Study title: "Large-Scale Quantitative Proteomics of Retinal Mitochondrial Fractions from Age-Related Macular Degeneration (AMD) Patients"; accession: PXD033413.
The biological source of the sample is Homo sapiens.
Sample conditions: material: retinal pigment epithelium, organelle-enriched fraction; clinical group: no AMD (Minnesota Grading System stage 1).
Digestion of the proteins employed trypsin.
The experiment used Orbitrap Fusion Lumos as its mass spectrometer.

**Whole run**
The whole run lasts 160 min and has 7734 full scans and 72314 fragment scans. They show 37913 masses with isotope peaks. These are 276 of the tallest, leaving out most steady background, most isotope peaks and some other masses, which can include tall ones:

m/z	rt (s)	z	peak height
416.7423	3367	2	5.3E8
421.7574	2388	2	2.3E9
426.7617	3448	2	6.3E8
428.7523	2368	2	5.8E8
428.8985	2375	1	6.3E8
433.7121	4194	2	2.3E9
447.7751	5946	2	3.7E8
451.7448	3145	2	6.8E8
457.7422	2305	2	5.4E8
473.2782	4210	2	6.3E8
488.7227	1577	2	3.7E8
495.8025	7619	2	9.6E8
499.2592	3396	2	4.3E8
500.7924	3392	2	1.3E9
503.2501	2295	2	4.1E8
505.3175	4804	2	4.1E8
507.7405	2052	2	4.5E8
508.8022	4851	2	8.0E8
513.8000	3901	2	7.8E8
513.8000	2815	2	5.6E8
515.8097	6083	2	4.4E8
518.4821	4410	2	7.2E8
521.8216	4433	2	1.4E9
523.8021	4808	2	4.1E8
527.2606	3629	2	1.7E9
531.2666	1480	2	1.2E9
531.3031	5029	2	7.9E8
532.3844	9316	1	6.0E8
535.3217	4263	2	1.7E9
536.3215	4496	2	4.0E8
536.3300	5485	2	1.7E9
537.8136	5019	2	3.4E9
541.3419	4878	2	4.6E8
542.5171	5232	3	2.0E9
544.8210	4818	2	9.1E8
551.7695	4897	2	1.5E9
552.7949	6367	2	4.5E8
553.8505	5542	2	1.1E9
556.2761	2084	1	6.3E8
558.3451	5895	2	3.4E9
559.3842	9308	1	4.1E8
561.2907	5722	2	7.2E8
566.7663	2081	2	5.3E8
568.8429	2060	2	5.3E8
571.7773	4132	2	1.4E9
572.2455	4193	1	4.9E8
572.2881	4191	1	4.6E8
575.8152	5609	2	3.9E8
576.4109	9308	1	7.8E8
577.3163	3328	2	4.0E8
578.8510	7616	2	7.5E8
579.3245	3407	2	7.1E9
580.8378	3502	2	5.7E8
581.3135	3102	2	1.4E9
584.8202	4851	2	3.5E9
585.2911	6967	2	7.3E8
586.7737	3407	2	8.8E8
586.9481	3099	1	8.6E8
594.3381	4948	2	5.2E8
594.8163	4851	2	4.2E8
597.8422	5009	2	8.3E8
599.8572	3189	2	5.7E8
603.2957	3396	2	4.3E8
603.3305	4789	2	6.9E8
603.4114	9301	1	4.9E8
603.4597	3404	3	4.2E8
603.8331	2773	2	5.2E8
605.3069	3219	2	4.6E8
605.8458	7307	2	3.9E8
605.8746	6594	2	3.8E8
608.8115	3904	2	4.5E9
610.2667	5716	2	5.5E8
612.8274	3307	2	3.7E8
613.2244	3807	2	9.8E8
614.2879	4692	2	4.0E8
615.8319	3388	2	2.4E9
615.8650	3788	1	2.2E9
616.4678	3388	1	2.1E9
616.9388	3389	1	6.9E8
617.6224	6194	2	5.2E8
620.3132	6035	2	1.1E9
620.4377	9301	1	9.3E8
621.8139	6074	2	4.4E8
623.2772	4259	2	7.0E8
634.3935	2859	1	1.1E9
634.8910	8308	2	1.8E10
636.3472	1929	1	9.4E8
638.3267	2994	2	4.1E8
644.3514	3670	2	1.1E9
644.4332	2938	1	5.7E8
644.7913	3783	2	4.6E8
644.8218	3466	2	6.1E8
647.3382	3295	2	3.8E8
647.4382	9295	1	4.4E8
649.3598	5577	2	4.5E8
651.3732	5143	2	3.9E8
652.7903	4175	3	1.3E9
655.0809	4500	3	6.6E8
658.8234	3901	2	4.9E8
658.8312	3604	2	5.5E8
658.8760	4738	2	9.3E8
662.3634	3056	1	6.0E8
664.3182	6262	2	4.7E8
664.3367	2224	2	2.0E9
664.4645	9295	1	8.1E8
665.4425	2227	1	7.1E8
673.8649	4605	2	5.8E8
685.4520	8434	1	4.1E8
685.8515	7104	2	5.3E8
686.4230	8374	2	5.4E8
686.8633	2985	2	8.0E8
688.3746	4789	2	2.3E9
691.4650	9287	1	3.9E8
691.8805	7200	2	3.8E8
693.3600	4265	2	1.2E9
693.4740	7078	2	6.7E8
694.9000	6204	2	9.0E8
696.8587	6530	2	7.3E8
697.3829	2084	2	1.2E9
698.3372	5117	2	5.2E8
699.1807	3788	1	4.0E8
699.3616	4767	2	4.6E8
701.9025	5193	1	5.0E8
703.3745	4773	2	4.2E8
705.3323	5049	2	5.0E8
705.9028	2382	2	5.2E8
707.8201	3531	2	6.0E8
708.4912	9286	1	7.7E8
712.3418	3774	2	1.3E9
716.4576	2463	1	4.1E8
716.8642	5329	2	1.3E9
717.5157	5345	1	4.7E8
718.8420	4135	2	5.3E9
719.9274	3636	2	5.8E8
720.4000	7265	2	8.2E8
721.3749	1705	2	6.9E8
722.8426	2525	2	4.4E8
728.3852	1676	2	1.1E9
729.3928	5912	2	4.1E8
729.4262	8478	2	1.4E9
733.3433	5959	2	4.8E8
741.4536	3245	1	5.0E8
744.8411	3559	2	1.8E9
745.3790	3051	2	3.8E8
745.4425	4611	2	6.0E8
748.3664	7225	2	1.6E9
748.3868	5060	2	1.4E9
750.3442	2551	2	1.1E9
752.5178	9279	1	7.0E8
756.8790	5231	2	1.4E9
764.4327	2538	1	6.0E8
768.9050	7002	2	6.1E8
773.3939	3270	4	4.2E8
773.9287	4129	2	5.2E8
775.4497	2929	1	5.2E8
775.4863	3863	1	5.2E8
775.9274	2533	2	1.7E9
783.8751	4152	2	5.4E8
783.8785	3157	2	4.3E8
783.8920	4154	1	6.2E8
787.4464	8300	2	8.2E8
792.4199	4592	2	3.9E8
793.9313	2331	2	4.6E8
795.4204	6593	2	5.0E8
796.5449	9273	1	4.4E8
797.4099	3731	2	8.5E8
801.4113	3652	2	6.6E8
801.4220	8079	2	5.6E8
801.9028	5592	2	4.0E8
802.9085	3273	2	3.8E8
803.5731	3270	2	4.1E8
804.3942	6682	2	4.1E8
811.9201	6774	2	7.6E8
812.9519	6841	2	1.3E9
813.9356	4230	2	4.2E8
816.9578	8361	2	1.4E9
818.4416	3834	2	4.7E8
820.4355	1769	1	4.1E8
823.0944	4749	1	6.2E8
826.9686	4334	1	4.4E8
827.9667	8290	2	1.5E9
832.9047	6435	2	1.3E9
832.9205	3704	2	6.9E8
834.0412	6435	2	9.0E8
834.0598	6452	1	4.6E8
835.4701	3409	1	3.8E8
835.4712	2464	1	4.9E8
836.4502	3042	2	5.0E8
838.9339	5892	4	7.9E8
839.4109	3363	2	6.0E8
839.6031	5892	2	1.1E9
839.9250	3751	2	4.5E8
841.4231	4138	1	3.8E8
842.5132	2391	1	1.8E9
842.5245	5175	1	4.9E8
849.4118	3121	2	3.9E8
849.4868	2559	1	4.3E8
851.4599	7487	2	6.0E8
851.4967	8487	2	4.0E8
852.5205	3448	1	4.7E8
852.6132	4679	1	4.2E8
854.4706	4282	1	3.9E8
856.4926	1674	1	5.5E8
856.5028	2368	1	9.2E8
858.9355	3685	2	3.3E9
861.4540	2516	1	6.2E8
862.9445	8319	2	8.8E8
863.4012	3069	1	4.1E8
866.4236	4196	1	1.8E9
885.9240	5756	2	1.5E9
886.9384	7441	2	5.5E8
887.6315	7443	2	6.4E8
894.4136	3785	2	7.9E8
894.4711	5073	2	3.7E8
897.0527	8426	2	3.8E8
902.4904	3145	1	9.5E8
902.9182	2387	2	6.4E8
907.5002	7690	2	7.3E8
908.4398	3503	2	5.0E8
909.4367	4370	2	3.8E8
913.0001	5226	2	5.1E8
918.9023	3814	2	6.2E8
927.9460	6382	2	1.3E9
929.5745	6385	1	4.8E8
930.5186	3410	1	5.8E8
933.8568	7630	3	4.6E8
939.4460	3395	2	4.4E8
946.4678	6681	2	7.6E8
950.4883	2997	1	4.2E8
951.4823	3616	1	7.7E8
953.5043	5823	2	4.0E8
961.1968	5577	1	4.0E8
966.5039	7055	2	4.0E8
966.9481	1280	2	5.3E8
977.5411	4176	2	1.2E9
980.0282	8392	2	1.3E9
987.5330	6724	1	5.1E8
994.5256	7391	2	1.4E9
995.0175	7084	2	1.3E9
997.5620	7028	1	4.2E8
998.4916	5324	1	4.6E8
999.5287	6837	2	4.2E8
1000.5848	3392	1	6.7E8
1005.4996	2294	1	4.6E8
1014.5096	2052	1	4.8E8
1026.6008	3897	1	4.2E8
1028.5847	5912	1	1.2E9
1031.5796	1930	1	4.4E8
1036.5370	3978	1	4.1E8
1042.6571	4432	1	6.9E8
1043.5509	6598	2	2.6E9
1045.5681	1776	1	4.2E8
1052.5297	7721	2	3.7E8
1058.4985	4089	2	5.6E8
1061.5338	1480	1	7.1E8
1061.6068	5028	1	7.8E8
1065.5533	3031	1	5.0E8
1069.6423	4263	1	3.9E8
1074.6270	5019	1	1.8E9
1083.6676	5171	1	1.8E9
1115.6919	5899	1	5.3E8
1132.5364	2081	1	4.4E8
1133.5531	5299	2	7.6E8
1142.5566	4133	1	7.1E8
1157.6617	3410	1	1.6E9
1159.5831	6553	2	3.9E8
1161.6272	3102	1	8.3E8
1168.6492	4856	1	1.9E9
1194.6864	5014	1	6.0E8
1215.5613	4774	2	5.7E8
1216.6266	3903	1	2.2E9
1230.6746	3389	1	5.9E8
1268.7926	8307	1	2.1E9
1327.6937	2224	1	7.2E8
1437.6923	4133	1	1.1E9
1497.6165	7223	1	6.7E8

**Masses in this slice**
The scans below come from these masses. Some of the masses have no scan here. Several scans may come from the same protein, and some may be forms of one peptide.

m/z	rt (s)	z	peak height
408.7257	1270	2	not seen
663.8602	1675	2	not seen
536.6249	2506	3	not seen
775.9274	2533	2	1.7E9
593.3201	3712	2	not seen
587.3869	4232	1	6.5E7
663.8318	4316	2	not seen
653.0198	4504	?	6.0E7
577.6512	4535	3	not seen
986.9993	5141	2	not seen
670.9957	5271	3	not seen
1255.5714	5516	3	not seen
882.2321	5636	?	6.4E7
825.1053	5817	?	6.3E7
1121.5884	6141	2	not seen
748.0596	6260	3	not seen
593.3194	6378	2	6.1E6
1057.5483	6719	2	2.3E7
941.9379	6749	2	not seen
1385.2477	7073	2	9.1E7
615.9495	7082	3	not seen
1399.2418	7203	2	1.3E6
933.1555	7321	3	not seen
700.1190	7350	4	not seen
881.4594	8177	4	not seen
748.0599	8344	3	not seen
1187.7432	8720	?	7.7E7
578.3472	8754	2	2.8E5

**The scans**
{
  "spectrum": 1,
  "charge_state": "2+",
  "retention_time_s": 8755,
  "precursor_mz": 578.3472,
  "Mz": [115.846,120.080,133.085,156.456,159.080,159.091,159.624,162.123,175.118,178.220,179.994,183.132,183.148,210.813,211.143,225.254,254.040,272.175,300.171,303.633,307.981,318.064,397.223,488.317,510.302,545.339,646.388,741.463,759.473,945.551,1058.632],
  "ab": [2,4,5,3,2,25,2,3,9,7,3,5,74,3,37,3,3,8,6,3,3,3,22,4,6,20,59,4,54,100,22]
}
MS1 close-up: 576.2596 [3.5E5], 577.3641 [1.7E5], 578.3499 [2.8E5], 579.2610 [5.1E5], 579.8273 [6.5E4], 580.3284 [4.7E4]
Peak assignments:
175.118: y1 +R
488.317: y4 +SLL
545.339: y5 +G
646.388: y6 +T
759.473: y7 +L
945.551: y8 +W
1058.632: y9 +L
211.143: b2 +PL
397.223: b3 +W
510.302: b4 +L
741.463: y7-H2O
183.148: a2
272.175: int(LW-CO)
300.171: int(LW)
159.091: imm. W
Peptide: PLWLTGSLLR (99%)

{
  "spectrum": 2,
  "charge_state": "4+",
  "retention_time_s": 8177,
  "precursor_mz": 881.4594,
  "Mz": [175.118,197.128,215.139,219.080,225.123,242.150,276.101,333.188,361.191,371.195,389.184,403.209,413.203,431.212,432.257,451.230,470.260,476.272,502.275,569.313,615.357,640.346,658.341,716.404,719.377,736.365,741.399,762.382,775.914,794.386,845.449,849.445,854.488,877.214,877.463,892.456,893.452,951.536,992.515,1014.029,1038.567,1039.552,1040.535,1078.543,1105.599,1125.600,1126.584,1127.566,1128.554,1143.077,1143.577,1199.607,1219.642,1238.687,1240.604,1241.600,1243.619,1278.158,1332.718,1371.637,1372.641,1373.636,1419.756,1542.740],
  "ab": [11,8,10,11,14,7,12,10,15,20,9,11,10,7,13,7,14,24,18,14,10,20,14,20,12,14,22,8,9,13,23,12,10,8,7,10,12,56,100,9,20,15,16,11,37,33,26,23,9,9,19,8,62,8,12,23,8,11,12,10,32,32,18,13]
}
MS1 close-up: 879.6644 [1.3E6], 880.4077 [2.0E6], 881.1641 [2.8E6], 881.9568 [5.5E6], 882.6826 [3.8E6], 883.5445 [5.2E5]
Peak assignments:
175.118: y1 +R
333.188: y3 +TG
432.257: y4 +V
569.313: y5 +H
640.346: y6 +A
741.399: y7 +T
854.488: y8 +L
951.536: y9 +P
476.272: y9++
1038.567: y10 +S
1125.600: y11 +S
1238.687: y12 +L
658.341: y18+++
371.195: b3 +[Acetyl]-SIQ
470.260: b4 +V
736.365: b6 +EH
719.377: b13++
775.914: b14++ +L
849.445: b15++ +F
1014.029: b18++ +ETV
1078.543: b19++ +E
1143.077: b20++ +E
762.382: b20+++
1199.607: b21++ +L
225.123: b2-H2O
1419.756: b13-H2O
215.139: a2
877.214: prec-NH3++++
877.463: prec-NH3++++ isotope
1143.577: b20++ isotope
Peptide: [Acetyl]-SIQVEHPAGGYKKLFETVEELSSPLTAHVTGR (99%)

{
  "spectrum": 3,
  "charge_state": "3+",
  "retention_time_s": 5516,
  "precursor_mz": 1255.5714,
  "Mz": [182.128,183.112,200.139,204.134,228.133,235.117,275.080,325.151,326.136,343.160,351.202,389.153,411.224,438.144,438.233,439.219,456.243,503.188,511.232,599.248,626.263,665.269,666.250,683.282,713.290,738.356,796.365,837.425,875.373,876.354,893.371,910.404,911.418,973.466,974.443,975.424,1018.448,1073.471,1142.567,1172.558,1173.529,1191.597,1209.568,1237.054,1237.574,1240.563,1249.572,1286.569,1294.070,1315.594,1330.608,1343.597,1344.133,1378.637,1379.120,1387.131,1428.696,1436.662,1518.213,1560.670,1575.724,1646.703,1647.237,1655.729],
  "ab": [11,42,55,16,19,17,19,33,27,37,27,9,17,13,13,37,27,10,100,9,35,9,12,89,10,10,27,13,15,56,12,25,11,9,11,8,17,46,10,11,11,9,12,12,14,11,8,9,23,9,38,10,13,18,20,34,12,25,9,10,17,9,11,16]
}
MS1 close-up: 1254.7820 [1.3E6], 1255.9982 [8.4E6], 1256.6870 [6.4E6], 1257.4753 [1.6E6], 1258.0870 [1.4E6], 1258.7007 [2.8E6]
Peak assignments:
204.134: y2 +GK
351.202: y3 +F
511.232: y4 +C[Carbamidomethyl]
626.263: y5 +N[Deamidated]
683.282: y6 +G
796.365: y7 +I
910.404: y8 +N
1073.471: y9 +Y
1330.608: y12 +GTV
1018.448: y18++
1237.054: y23++
1294.070: y24++ +N
1343.597: y25++ +V
1387.131: y26++ +S
1436.662: y27++ +V
1518.213: y28++ +Y
228.133: b2 +QV
343.160: b3 +D
456.243: b4 +L
893.371: b7 +C[Carbamidomethyl]NY
666.250: y6-NH3
1378.637: y26-NH3++
1646.703: y30-NH3++
325.151: b3-H2O
326.136: b3-NH3
438.233: b4-H2O
439.219: b4-NH3
599.248: b5-NH3
713.290: b6-NH3
875.373: b7-H2O
876.354: b7-NH3
974.443: b8-H2O
975.424: b8-NH3
1575.724: b15-NH3
1237.574: b23-H2O++
200.139: a2
1249.572: prec-H2O+++
235.117: int(HP)
275.080: int(C[Carbamidomethyl]N)
438.144: int(C[Carbamidomethyl]NY)
503.188: int(DLC[Carbamidomethyl]N)
Peptide: QVDLC[Carbamidomethyl]NYVSVNGATAHPHIENDGTVYNIGN[Deamidated]C[Carbamidomethyl]FGK (98%)

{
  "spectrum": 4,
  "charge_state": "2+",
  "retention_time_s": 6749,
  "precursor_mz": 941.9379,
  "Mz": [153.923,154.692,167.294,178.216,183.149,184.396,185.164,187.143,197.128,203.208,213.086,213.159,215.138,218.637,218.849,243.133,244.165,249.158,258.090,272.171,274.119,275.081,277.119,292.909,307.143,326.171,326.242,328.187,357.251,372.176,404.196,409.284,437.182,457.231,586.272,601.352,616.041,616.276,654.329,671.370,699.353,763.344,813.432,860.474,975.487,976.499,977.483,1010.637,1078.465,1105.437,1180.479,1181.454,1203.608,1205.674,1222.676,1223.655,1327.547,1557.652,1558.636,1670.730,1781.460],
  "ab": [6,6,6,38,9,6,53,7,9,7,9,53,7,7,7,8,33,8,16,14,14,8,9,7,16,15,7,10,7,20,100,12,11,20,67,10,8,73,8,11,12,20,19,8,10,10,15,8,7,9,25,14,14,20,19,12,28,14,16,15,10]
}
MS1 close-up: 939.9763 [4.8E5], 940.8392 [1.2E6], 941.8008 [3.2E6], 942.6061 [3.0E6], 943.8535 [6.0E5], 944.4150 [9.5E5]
Peak assignments:
307.143: y2 +C[Carbamidomethyl]K
404.196: y3 +P
616.276: y5 +PD
763.344: y6 +F
1180.479: y10
1327.547: y11 +F
1557.652: y13 +TE
1670.730: y14 +I
213.159: b2 +IV
326.242: b3 +I
1105.437: y9-H2O
409.284: b4-H2O
185.164: a2
187.143: int(IT-CO)
197.128: int(IT-H2O)
213.086: int(PD)
215.138: int(IT)
258.090: int(PC[Carbamidomethyl])
277.119: int(EF)
Peptide: IVITEFGT[Formyl]C[Carbamidomethyl]AFPDPC[Carbamidomethyl]K (85%)

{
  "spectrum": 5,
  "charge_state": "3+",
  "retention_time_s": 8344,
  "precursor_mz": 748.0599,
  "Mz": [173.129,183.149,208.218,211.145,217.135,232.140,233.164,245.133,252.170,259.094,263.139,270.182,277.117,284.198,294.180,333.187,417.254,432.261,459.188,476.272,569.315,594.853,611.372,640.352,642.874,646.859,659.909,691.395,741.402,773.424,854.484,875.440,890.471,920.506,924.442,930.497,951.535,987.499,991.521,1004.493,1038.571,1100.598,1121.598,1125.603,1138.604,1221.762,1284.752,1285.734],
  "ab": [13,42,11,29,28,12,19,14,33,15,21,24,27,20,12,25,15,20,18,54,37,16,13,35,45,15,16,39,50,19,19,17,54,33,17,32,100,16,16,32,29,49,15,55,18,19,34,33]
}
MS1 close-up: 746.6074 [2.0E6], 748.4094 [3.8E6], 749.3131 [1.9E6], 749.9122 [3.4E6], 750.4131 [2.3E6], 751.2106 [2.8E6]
Against scan 2, the neutral mass is about 1280.65 Da lighter. The peaks in common include scan 2's y5, y6, y7, y8, y9, y9++, y10 and y11.
Peak assignments:
232.140: y2 +GR
333.187: y3 +T
432.261: y4 +V
569.315: y5 +H
640.352: y6 +A
741.402: y7 +T
854.484: y8 +L
951.535: y9 +P
476.272: y9++
1038.571: y10 +S
1125.603: y11 +S
270.182: b2 +[Formyl]-KL
417.254: b3 +F
1004.493: b8
252.170: b2-H2O
183.149: int(PL-CO)
211.145: int(PL)
259.094: int(EE)
277.117: int(FE)
Peptide: [Formyl]-KLFETVEELSSPLTAHVTGR (85%)

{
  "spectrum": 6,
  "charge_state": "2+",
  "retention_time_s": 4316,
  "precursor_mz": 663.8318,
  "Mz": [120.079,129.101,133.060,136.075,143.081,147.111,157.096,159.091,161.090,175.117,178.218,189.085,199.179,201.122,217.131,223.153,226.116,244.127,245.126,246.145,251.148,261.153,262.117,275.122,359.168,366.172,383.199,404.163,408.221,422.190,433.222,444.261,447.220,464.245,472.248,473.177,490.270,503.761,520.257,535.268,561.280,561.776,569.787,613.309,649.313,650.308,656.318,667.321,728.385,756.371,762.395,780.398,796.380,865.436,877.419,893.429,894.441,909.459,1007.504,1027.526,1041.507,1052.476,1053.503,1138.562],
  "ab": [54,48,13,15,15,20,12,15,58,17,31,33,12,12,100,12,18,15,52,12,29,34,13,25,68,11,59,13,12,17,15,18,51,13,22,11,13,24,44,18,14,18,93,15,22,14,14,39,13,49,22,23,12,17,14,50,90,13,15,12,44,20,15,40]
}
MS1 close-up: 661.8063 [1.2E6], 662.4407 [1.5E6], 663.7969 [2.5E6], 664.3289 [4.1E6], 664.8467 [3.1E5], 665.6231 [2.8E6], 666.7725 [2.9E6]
Peak assignments:
133.060: y1 +N
246.145: y2 +I
383.199: y3 +H
520.257: y4 +H
667.321: y5 +F
780.398: y6 +L
894.441: y7 +N
1041.507: y8 +F
1138.562: y9 +P
569.787: y9++
613.309: y10++ +S
189.085: b2 +TS
366.172: y3-NH3
650.308: y5-NH3
877.419: y7-NH3
561.280: y9-NH3++
161.090: a2
359.168: int(PFN)
422.190: int(FHH)
472.248: int(PFNL)
535.268: int(LFHH)
756.371: int(PFNLFH)
120.079: imm. F
561.776: y9-NH3++ isotope
Peptide: TSPFNLFHHIN (99%)

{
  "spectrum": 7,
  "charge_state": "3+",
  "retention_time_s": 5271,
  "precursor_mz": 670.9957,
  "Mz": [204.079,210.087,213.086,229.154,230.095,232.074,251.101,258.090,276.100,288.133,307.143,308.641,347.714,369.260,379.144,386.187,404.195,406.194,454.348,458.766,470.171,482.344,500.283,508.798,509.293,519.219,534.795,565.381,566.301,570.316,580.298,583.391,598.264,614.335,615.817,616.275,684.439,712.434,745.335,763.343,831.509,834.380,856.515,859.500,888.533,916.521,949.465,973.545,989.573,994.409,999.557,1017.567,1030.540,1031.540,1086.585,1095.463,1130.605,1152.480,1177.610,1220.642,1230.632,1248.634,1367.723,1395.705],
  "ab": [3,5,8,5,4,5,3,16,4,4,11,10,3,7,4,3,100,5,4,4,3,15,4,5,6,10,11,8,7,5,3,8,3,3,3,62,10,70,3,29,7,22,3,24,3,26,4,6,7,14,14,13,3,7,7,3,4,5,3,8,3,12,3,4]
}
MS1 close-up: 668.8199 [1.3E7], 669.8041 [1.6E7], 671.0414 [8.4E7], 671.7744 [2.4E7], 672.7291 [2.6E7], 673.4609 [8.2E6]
Relative to scan 4, this peptide measures about 128.10 Da heavier. Recurring here: that scan's y2, y3, y5 and y6.
Peak assignments:
307.143: y2 +C[Carbamidomethyl]K
404.195: y3 +P
519.219: y4 +D
616.275: y5 +P
308.641: y5++
763.343: y6 +F
834.380: y7 +A
994.409: y8 +C[Carbamidomethyl]
1095.463: y9 +T
1152.480: y10 +G
369.260: b3 +RIV
482.344: b4 +I
583.391: b5 +T
712.434: b6 +E
859.500: b7 +F
916.521: b8 +G
458.766: b8++
1017.567: b9 +T
509.293: b9++
1177.610: b10 +C[Carbamidomethyl]
1248.634: b11 +A
1395.705: b12 +F
386.187: y3-H2O
598.264: y5-H2O
745.335: y6-H2O
565.381: b5-H2O
347.714: b6-H2O++
999.557: b9-H2O
500.283: b9-H2O++
580.298: b10-H2O++
1230.632: b11-H2O
615.817: b11-H2O++
454.348: a4
684.439: a6
831.509: a7
888.533: a8
989.573: a9
1220.642: a11
204.079: int(C[Carbamidomethyl]A-CO)
213.086: int(PD)
230.095: int(PC[Carbamidomethyl]-CO)
232.074: int(C[Carbamidomethyl]A)
258.090: int(PC[Carbamidomethyl])
379.144: int(C[Carbamidomethyl]AF)
470.171: int(PDPC[Carbamidomethyl])
Peptide: RIVITEFGTC[Carbamidomethyl]AFPDPC[Carbamidomethyl]K (99%)

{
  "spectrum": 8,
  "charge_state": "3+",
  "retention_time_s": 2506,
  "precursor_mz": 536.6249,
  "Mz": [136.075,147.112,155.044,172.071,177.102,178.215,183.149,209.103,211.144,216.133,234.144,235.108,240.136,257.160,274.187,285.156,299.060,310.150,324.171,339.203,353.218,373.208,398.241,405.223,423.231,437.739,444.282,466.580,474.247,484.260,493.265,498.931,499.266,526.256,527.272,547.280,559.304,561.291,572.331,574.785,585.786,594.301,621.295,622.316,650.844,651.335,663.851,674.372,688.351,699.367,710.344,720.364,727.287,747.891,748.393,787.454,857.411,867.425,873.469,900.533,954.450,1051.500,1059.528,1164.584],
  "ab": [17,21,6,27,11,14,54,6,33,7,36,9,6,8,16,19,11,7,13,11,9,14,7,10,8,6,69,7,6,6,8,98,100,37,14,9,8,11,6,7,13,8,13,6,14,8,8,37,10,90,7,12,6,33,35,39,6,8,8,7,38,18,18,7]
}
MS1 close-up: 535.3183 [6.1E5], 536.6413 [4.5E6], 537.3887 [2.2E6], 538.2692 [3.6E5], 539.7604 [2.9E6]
Peak assignments:
147.112: y1 +K
234.144: y2 +S
444.282: y4 +PI
559.304: y5 +D
688.351: y6 +E
873.469: y7 +K[Carbamidomethyl]
1059.528: y9 +AD
594.301: y10++ +Q
650.844: y11++ +L
699.367: y12++ +P
466.580: y12+++
747.891: y13++ +P
498.931: y13+++
211.144: b2 +IP
1164.584: b10
216.133: y2-H2O
585.786: y10-NH3++
622.316: b11-H2O++
183.149: a2
339.203: int(PLQ)
499.266: y13+++ isotope
748.393: y13++ isotope
Peptide: IPPLQADK[Carbamidomethyl]EDPISK (75%)

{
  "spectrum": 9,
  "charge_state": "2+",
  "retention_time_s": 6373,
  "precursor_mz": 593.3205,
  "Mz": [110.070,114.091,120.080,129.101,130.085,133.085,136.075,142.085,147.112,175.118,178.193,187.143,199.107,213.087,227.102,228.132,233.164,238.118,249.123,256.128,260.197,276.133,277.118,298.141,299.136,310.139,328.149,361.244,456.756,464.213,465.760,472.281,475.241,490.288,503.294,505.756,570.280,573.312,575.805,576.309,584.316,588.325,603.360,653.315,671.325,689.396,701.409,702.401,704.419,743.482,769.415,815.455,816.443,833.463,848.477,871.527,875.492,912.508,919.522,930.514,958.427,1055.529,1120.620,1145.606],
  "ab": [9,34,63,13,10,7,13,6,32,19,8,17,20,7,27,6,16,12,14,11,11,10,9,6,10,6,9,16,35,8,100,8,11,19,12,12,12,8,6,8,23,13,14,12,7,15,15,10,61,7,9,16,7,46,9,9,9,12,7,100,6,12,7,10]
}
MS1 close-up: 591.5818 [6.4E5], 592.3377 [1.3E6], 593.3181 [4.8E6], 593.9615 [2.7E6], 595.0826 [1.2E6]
Peak assignments:
147.112: y1 +K
260.197: y2 +I
361.244: y3 +T
490.288: y4 +E
704.419: y6 +TL
833.463: y7 +E
930.514: y8 +P
465.760: y8++
142.085: b1 +[Formyl]-I
256.128: b2 +N
129.101: y1-H2O
130.085: y1-NH3
472.281: y4-H2O
815.455: y7-H2O
816.443: y7-NH3
912.508: y8-H2O
456.756: y8-H2O++
238.118: b2-H2O
464.213: b4-H2O
114.091: a1
228.132: a2
584.316: prec-H2O++
199.107: int(PE-CO)
227.102: int(PE)
310.139: int(PET-H2O)
328.149: int(PET)
570.280: int(PETLE)
671.325: int(PETLET)
Peptide: [Formyl]-INPETLETIK (75%)

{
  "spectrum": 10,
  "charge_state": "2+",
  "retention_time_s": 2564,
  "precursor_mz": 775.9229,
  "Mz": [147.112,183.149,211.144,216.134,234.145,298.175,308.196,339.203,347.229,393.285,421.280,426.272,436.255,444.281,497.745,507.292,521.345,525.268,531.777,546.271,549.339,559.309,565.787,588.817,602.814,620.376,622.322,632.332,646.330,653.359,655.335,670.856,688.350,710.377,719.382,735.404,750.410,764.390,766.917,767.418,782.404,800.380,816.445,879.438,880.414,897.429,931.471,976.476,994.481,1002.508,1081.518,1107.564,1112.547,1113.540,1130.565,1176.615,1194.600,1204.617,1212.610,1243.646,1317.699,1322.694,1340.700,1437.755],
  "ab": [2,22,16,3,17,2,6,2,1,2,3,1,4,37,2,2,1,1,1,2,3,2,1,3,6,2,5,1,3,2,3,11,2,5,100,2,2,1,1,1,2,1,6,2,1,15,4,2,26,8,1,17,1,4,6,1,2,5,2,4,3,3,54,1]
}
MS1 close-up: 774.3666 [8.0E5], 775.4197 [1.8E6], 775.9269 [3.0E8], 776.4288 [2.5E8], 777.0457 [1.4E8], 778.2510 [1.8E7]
Peak assignments:
147.112: y1 +K
234.145: y2 +S
347.229: y3 +I
444.281: y4 +P
559.309: y5 +D
688.350: y6 +E
816.445: y7 +K
931.471: y8 +D
1002.508: y9 +A
1130.565: y10 +Q
565.787: y10++
1243.646: y11 +L
1340.700: y12 +P
670.856: y12++
1437.755: y13 +P
719.382: y13++
211.144: b2 +IP
308.196: b3 +P
421.280: b4 +L
549.339: b5 +Q
620.376: b6 +A
735.404: b7 +D
1107.564: b10 +KED
1204.617: b11 +P
602.814: b11++
1317.699: b12 +I
216.134: y2-H2O
426.272: y4-H2O
1112.547: y10-H2O
1113.540: y10-NH3
1322.694: y12-H2O
710.377: y13-H2O++
183.149: a2
393.285: a4
521.345: a5
766.917: prec-H2O++
767.418: prec-NH3++
298.175: int(PIS)
339.203: int(PLQ)
436.255: int(PPLQ)
507.292: int(PPLQA)
525.268: int(PLQAD)
622.322: int(PPLQAD)
653.359: int(PLQADK)
Peptide: IPPLQADKEDPISK (99%)

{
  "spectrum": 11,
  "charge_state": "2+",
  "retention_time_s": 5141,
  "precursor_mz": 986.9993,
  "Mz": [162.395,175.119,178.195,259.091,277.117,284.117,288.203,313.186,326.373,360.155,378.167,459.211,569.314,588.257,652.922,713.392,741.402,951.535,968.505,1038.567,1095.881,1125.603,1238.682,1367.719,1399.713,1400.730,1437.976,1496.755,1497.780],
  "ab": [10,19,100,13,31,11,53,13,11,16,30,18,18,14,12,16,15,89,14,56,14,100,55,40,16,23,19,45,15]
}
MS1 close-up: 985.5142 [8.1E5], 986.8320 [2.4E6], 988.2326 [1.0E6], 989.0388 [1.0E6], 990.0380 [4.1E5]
Relative to scan 5, this peptide measures about 269.17 Da lighter. Shared peaks include scan 5's y5, y7, y9, y10 and y11.
Peak assignments:
175.119: y1 +R
569.314: y5
741.402: y7 +TA
951.535: y9 +PL
1038.567: y10 +S
1125.603: y11 +S
1238.682: y12 +L
1367.719: y13 +E
1496.755: y14 +E
277.117: b2 +FE
378.167: b3 +T
360.155: b3-H2O
588.257: b5-H2O
259.091: int(EE)
459.211: int(ETVE)
Peptide: FETVEELSSPLTAHVTGR (99%)

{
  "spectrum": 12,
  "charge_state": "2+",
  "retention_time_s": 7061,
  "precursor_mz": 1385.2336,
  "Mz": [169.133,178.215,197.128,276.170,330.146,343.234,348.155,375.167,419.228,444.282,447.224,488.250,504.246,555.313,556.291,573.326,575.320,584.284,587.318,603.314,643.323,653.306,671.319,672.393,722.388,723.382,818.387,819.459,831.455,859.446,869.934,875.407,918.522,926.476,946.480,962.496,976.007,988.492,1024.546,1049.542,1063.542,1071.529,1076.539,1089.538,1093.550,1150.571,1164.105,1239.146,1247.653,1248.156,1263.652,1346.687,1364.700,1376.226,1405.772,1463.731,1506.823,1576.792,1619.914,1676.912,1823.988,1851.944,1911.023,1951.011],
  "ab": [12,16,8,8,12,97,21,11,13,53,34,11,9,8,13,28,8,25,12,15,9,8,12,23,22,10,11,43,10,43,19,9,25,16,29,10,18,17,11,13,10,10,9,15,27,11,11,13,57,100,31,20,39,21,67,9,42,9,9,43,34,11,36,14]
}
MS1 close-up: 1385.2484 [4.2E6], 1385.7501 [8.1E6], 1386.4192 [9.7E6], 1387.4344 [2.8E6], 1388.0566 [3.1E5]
Peak assignments:
343.234: y3 +PVK
444.282: y4 +T
573.326: y5 +E
672.393: y6 +V
819.459: y7 +F
918.522: y8 +V
1405.772: y12
1506.823: y13 +T
1619.914: y14 +L
1676.912: y15 +G
1823.988: y16 +F
1911.023: y17 +S
1024.546: y18++ +H
1247.653: y22++
276.170: b2 +FK
722.388: b6
859.446: b7 +H
946.480: b8 +S
1093.550: b9 +F
1150.571: b10 +G
1263.652: b11 +L
1364.700: b12 +T
869.934: b15++ +PNY
1851.944: b16 +I
926.476: b16++
1951.011: b17 +V
976.007: b17++
1049.542: b18++ +F
555.313: y5-H2O
556.291: y5-NH3
1239.146: y22-NH3++
1346.687: b12-H2O
831.455: a7
1376.226: prec-H2O++
169.133: int(PV-CO)
197.128: int(PV)
330.146: int(PSY-H2O)
348.155: int(PSY)
375.167: int(PNY)
419.228: int(FGLT)
447.224: int(PSYV)
488.250: int(PNYI)
584.284: int(PSYVH)
587.318: int(PNYIV)
671.319: int(PSYVHS)
1248.156: y22++ isotope
Peptide: FKPSYVHSFGLTPNYIVFVETPVK (99%)

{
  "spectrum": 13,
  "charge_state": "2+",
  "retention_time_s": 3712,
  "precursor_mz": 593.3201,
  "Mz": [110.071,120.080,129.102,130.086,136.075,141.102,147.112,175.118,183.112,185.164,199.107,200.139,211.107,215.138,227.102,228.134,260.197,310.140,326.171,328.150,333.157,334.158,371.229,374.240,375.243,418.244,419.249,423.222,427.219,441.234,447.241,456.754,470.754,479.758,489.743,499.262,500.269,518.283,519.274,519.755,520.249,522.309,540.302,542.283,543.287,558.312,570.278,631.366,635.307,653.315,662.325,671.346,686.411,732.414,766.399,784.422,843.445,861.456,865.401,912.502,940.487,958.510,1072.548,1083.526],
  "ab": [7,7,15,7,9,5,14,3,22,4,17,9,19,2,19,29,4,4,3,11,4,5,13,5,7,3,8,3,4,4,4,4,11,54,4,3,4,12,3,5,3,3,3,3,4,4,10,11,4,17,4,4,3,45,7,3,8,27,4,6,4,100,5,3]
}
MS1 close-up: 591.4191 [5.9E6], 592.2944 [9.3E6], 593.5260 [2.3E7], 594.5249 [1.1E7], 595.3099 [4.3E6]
Peak assignments:
147.112: y1 +K
260.197: y2 +I
518.283: y4 +ET[Formyl]
631.366: y5 +L
732.414: y6 +T
861.456: y7 +E
958.510: y8 +P
479.758: y8++
1072.548: y9 +N
228.134: b2 +IN
129.102: y1-H2O
130.086: y1-NH3
371.229: y3-H2O
500.269: y4-H2O
843.445: y7-H2O
470.754: y8-H2O++
211.107: b2-NH3
200.139: a2
199.107: int(PE-CO)
215.138: int(TL)
227.102: int(PE)
310.140: int(PET-H2O)
328.150: int(PET)
441.234: int(PETL)
570.278: int(PETLE)
Peptide: INPETLET[Formyl]IK (90%)

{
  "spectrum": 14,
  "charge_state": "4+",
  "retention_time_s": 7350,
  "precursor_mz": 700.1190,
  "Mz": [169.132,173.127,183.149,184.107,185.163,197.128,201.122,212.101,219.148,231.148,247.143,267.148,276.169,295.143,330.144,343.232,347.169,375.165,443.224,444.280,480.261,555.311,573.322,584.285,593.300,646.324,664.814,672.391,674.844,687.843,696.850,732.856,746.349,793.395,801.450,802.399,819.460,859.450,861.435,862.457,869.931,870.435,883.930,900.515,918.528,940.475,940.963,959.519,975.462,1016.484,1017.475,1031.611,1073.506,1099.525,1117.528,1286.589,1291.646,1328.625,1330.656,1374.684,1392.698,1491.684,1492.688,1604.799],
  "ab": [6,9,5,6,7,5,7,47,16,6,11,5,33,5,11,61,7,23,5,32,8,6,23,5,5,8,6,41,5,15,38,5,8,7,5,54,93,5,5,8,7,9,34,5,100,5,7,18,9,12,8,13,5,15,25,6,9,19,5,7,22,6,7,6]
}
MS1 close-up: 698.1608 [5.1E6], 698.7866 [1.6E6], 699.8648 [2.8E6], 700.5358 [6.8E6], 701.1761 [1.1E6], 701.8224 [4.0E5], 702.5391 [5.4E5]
Peak assignments: no assignments
Peptide: unidentified

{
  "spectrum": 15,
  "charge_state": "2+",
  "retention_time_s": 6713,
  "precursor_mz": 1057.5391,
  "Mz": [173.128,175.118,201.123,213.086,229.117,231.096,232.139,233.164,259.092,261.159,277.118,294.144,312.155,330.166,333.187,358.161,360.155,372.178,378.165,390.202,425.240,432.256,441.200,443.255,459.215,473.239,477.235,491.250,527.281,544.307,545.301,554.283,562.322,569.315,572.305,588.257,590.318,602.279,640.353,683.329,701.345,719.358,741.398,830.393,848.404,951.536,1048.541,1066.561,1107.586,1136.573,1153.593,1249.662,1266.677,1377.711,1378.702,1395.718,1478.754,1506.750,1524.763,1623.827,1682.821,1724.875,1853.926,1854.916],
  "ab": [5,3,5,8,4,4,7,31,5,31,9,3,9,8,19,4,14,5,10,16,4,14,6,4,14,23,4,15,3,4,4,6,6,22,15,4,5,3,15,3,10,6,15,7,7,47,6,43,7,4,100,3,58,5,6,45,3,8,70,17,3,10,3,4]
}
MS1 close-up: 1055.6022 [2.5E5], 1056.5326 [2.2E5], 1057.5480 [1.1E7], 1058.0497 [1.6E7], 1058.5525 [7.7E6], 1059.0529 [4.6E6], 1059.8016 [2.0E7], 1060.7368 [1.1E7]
Compared with scan 5, this peptide measures about 128.09 Da lighter. Shared peaks include that scan's y2, y3, y4, y5, y6, y7 and y9.
Peak assignments:
175.118: y1 +R
232.139: y2 +G
333.187: y3 +T
432.256: y4 +V
569.315: y5 +H
640.353: y6 +A
741.398: y7 +T
951.536: y9 +PL
1066.561: y10 +S[Formyl]
1153.593: y11 +S
1266.677: y12 +L
1395.718: y13 +E
1524.763: y14 +E
1623.827: y15 +V
1724.875: y16 +T
1853.926: y17 +E
261.159: b2 +LF
390.202: b3 +E
491.250: b4 +T
590.318: b5 +V
719.358: b6 +E
848.404: b7 +E
1682.821: b15
1136.573: y11-NH3
1249.662: y12-NH3
1377.711: y13-H2O
1378.702: y13-NH3
1506.750: y14-H2O
473.239: b4-H2O
572.305: b5-H2O
701.345: b6-H2O
830.393: b7-H2O
233.164: a2
562.322: a5
173.128: int(TV-CO)
201.123: int(TV)
213.086: int(S[Formyl]P)
229.117: int(VE)
231.096: int(ET)
259.092: int(EE)
277.118: int(FE)
312.155: int(ETV-H2O)
330.166: int(ETV)
358.161: int(VEE)
360.155: int(FET-H2O)
372.178: int(EEL)
378.165: int(FET)
477.235: int(FETV)
1854.916: y17 isotope
Peptide: LFETVEELSS[Formyl]PLTAHVTGR (90%)

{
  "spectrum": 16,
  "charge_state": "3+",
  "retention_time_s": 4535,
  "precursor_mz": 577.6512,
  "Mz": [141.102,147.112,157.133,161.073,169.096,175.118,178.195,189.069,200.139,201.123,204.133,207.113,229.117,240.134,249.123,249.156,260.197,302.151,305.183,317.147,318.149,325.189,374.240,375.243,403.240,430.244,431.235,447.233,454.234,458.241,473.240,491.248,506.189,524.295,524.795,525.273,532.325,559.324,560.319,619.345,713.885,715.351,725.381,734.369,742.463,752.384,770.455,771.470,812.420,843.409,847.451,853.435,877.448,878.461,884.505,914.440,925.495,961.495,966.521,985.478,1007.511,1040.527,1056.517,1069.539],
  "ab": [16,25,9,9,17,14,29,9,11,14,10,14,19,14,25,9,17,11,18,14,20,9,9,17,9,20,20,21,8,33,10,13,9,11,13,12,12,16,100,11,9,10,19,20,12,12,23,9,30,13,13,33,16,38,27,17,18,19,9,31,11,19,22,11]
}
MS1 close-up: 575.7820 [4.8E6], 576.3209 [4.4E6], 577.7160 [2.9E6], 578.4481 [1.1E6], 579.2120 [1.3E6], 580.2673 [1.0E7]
Peak assignments:
147.112: y1 +K
204.133: y2 +G
305.183: y3 +T
491.248: y5 +AD
619.345: y6 +K
734.369: y7 +D
847.451: y8 +I
961.495: y9 +N
447.233: b3 +[Formyl]-RYV
560.319: b4 +L
770.455: b6 +PL
884.505: b7 +N
713.885: b12++
473.240: y5-H2O
532.325: a4
742.463: a6
325.189: int(PLN)
Peptide: [Formyl]-RYVLPLNIDKADTGK (80%)

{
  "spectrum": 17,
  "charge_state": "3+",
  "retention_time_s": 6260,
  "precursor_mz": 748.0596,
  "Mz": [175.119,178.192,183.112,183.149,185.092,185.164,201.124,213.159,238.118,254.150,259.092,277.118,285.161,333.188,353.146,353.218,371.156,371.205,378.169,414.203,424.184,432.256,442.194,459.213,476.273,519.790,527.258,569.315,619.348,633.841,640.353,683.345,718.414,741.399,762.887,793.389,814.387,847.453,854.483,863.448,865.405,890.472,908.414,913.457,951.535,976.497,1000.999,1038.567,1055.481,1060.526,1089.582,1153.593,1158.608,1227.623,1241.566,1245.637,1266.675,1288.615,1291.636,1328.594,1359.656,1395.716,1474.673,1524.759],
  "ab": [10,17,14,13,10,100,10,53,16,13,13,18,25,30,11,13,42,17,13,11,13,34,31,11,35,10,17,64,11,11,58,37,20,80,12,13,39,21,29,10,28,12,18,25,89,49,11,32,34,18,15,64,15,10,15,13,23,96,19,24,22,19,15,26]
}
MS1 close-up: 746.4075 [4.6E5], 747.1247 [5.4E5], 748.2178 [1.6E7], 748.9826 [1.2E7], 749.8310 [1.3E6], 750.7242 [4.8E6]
Same precursor as scan 5, but 35 min earlier. A modification may sit on another residue here, which would move the fragments between the two sites. The peaks in common include scan 5's y4, y5, y6, y7, y8, y9, y9++ and y10.
Peak assignments:
175.119: y1 +R
333.188: y3 +TG
432.256: y4 +V
569.315: y5 +H
285.161: y5++
640.353: y6 +A
741.399: y7 +T
371.205: y7++
854.483: y8 +L
951.535: y9 +P
476.273: y9++
1038.567: y10 +S
519.790: y10++
1153.593: y11 +S[Formyl]
1266.675: y12 +L
633.841: y12++
1395.716: y13 +E
1524.759: y14 +E
762.887: y14++
1000.999: y18++
619.348: b5
718.414: b6 +V
847.453: b7 +E
976.497: b8 +E
1089.582: b9 +L
1291.636: b11 +S[Formyl]S
183.112: int(TV-H2O)
185.092: int(SP)
201.124: int(TV)
259.092: int(EE)
277.118: int(FE)
Peptide: KLFETVEELS[Formyl]SPLTAHVTGR (90%)

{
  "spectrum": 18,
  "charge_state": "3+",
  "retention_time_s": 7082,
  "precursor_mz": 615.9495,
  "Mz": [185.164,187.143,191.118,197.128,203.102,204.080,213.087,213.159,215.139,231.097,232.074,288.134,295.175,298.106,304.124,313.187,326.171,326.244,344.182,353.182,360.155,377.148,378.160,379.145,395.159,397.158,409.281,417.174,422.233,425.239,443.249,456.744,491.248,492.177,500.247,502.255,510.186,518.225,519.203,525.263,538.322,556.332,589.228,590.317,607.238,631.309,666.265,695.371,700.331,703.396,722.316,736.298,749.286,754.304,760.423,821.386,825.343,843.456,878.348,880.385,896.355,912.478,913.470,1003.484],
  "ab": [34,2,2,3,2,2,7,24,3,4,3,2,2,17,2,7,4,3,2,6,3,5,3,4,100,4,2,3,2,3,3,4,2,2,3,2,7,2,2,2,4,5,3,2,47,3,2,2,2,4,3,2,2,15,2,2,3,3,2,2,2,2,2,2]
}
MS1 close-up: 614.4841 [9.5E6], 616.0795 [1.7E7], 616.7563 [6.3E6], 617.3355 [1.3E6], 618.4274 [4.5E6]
Peak assignments:
298.106: y2 +C[Trioxidation]K
395.159: y3 +P
510.186: y4 +D
607.238: y5 +P
304.124: y5++
754.304: y6 +F
825.343: y7 +A
213.159: b2 +IV
326.244: b3 +I
556.332: b5 +TE
703.396: b6 +F
760.423: b7 +G
377.148: y3-H2O
492.177: y4-H2O
589.228: y5-H2O
736.298: y6-H2O
409.281: b4-H2O
538.322: b5-H2O
843.456: b8-H2O
1003.484: b9-H2O
185.164: a2
187.143: int(IT-CO)
197.128: int(IT-H2O)
203.102: int(TE-CO)
204.080: int(C[Carbamidomethyl]A-CO)
213.087: int(PD)
215.139: int(IT)
231.097: int(TE)
232.074: int(C[Carbamidomethyl]A)
326.171: int(ITE-H2O)
344.182: int(ITE)
360.155: int(FPD)
379.145: int(C[Carbamidomethyl]AF)
443.249: int(VITE)
491.248: int(ITEF)
Peptide: IVITEFGTC[Carbamidomethyl]AFPDPC[Trioxidation]K (90%)

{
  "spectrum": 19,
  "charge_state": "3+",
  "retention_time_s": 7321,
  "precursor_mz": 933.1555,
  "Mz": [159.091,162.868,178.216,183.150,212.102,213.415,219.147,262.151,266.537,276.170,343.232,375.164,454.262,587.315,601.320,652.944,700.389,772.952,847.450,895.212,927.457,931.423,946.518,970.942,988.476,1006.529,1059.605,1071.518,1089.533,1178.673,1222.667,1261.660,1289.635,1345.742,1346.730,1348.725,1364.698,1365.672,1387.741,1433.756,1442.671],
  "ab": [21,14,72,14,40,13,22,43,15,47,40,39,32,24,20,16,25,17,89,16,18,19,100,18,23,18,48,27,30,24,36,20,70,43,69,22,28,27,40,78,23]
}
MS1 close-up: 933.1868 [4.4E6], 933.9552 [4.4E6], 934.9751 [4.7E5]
Peak assignments:
343.232: y3 +PVK
601.320: y5 +ET[Formyl]
700.389: y6 +V
847.450: y7 +F
946.518: y8 +V
1059.605: y9 +I
1222.667: y10 +Y
1433.756: y12 +PN
1261.660: y22++
276.170: b2 +FK
1364.698: b12
454.262: y4-H2O
212.102: int(PN)
375.164: int(PNY)
587.315: int(PNYIV)
Peptide: FKPSYVHSFGLTPNYIVFVET[Formyl]PVK (40%)

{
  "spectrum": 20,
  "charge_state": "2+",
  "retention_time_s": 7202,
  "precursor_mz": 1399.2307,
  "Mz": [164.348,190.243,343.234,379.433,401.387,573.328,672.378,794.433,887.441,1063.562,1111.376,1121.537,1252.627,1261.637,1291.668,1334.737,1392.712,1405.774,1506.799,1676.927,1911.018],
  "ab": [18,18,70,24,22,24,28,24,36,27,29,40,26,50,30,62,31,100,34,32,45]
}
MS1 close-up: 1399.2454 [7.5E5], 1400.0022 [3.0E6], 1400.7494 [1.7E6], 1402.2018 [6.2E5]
Peak assignments:
343.234: y3 +PVK
573.328: y5 +ET
1405.774: y12
1506.799: y13 +T
1676.927: y15 +GL
1911.018: y17 +SF
1261.637: y22++
887.441: b7
1121.537: b9 +SF
1291.668: b11 +GL
1392.712: b12 +T
1063.562: b18++
1252.627: y22-H2O++
Peptide: FKPS[Formyl]YVHSFGLTPNYIVFVETPVK (30%)

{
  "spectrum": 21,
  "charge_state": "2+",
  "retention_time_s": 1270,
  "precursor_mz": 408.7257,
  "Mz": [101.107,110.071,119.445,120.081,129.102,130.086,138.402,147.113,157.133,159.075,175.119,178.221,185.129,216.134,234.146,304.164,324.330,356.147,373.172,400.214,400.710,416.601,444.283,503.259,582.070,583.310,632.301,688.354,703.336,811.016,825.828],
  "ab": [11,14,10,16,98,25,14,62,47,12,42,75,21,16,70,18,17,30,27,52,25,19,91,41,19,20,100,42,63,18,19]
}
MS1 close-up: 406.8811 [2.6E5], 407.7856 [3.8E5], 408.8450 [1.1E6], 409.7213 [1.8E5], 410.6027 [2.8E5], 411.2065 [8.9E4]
Compared with scan 10, the neutral mass is about 734.39 Da lighter. The peaks in common include scan 10's y1, y2, y4 and y6. Shifted by that mass: scan 10's b10 to 373.172 (b3 here), b12 to 583.310 (b5 here).
Peak assignments:
147.113: y1 +K
234.146: y2 +S
444.283: y4 +PI
688.354: y6 +ED
373.172: b3 +KED
583.310: b5 +PI
129.102: y1-H2O
130.086: y1-NH3
216.134: y2-H2O
356.147: b3-NH3
101.107: a1
400.214: prec-NH3++
Peptide: KEDPISK (95%)

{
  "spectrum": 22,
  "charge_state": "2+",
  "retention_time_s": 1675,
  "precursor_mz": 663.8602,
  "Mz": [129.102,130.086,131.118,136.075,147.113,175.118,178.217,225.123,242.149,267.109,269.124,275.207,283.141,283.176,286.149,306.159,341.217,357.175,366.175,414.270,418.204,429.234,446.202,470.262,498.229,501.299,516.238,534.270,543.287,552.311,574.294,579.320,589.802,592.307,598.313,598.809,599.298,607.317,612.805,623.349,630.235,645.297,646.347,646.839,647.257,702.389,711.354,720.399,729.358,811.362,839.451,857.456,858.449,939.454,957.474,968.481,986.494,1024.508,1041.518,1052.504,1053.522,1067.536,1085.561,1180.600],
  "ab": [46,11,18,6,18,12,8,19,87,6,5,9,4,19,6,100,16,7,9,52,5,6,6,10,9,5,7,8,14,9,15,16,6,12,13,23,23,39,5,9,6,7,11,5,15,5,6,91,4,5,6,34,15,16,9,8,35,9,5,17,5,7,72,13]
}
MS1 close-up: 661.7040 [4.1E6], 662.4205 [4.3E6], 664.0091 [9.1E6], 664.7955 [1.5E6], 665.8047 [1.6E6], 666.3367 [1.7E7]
Peak assignments:
147.113: y1 +K
275.207: y2 +K
552.311: y5 +GGY
623.349: y6 +A
720.399: y7 +P
857.456: y8 +H
429.234: y8++
986.494: y9 +E
1085.561: y10 +V
543.287: y10++
242.149: b2 +IQ
341.217: b3 +V
470.262: b4 +E
607.317: b5 +H
1052.504: b10
1180.600: b11 +K
129.102: y1-H2O
130.086: y1-NH3
968.481: y9-H2O
598.313: y11-H2O++
598.809: y11-NH3++
225.123: b2-NH3
579.320: a5
267.109: int(EH)
357.175: int(QVE)
366.175: int(VEH)
446.202: int(PAGGY)
574.294: int(PAGGYK)
136.075: imm. Y
Peptide: IQVEHPAGGYKK (99%)

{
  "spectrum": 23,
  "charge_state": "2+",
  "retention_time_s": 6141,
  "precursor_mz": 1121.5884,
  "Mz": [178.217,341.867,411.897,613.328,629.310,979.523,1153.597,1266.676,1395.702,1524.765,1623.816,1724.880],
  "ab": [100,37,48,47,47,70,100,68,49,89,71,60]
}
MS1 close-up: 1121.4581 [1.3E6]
Peak assignments:
979.523: y9
1153.597: y11 +SS
1266.676: y12 +L
1395.702: y13 +E
1524.765: y14 +E
1623.816: y15 +V
1724.880: y16 +T
Peptide: KLFETVEELSSPLTAHVT[Formyl]GR (20%); else KLFETVEELSSPLT[Formyl]AHVTGR (15%)

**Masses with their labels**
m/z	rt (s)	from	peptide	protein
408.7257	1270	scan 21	KEDPISK	RPE65
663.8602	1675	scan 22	IQVEHPAGGYKK	RPE65
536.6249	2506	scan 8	IPPLQADK[Carbamidomethyl]EDPISK (uncertain)	RPE65, if the peptide is right
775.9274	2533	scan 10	IPPLQADKEDPISK	RPE65
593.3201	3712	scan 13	INPETLET[Formyl]IK	RPE65
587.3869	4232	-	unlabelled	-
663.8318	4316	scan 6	TSPFNLFHHIN	RPE65
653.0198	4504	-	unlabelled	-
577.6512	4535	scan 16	[Formyl]-RYVLPLNIDKADTGK (uncertain)	RPE65, if the peptide is right
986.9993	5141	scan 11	FETVEELSSPLTAHVTGR	RPE65
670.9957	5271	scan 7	RIVITEFGTC[Carbamidomethyl]AFPDPC[Carbamidomethyl]K	RPE65
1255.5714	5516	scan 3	QVDLC[Carbamidomethyl]NYVSVNGATAHPHIENDGTVYNIGN[Deamidated]C[Carbamidomethyl]FGK	RPE65
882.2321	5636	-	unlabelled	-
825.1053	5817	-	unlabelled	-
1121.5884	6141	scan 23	KLFETVEELSSPLTAHVT[Formyl]GR (only a guess)	RPE65, if the peptide is right
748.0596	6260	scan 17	KLFETVEELS[Formyl]SPLTAHVTGR	RPE65
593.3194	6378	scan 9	[Formyl]-INPETLETIK (uncertain)	RPE65, if the peptide is right
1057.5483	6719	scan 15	LFETVEELSS[Formyl]PLTAHVTGR	RPE65
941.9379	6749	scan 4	IVITEFGT[Formyl]C[Carbamidomethyl]AFPDPC[Carbamidomethyl]K	RPE65
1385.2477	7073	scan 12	FKPSYVHSFGLTPNYIVFVETPVK	RPE65
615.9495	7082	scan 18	IVITEFGTC[Carbamidomethyl]AFPDPC[Trioxidation]K	RPE65
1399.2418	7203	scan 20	FKPS[Formyl]YVHSFGLTPNYIVFVETPVK (only a guess)	RPE65, if the peptide is right
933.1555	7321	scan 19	FKPSYVHSFGLTPNYIVFVET[Formyl]PVK (only a guess)	RPE65, if the peptide is right
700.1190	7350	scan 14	unlabelled	-
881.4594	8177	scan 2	[Acetyl]-SIQVEHPAGGYKKLFETVEELSSPLTAHVTGR	RPE65
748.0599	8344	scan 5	[Formyl]-KLFETVEELSSPLTAHVTGR	RPE65
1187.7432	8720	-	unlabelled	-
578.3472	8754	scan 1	PLWLTGSLLR	RPE65

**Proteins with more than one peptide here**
- Scans 1, 2, 3, 4, 5, 6, 7, 10, 11, 12, 13, 15, 17, 18, 21 and 22: 14 peptides of Retinoid isomerohydrolase (RPE65, Q16518). These scans cover residues 2-33, 35-44, 97-113, 155-198, 209-222, 235-258 and 306-316 of its 533 residues. Scans 8, 9, 16, 19, 20 and 23 may belong here too.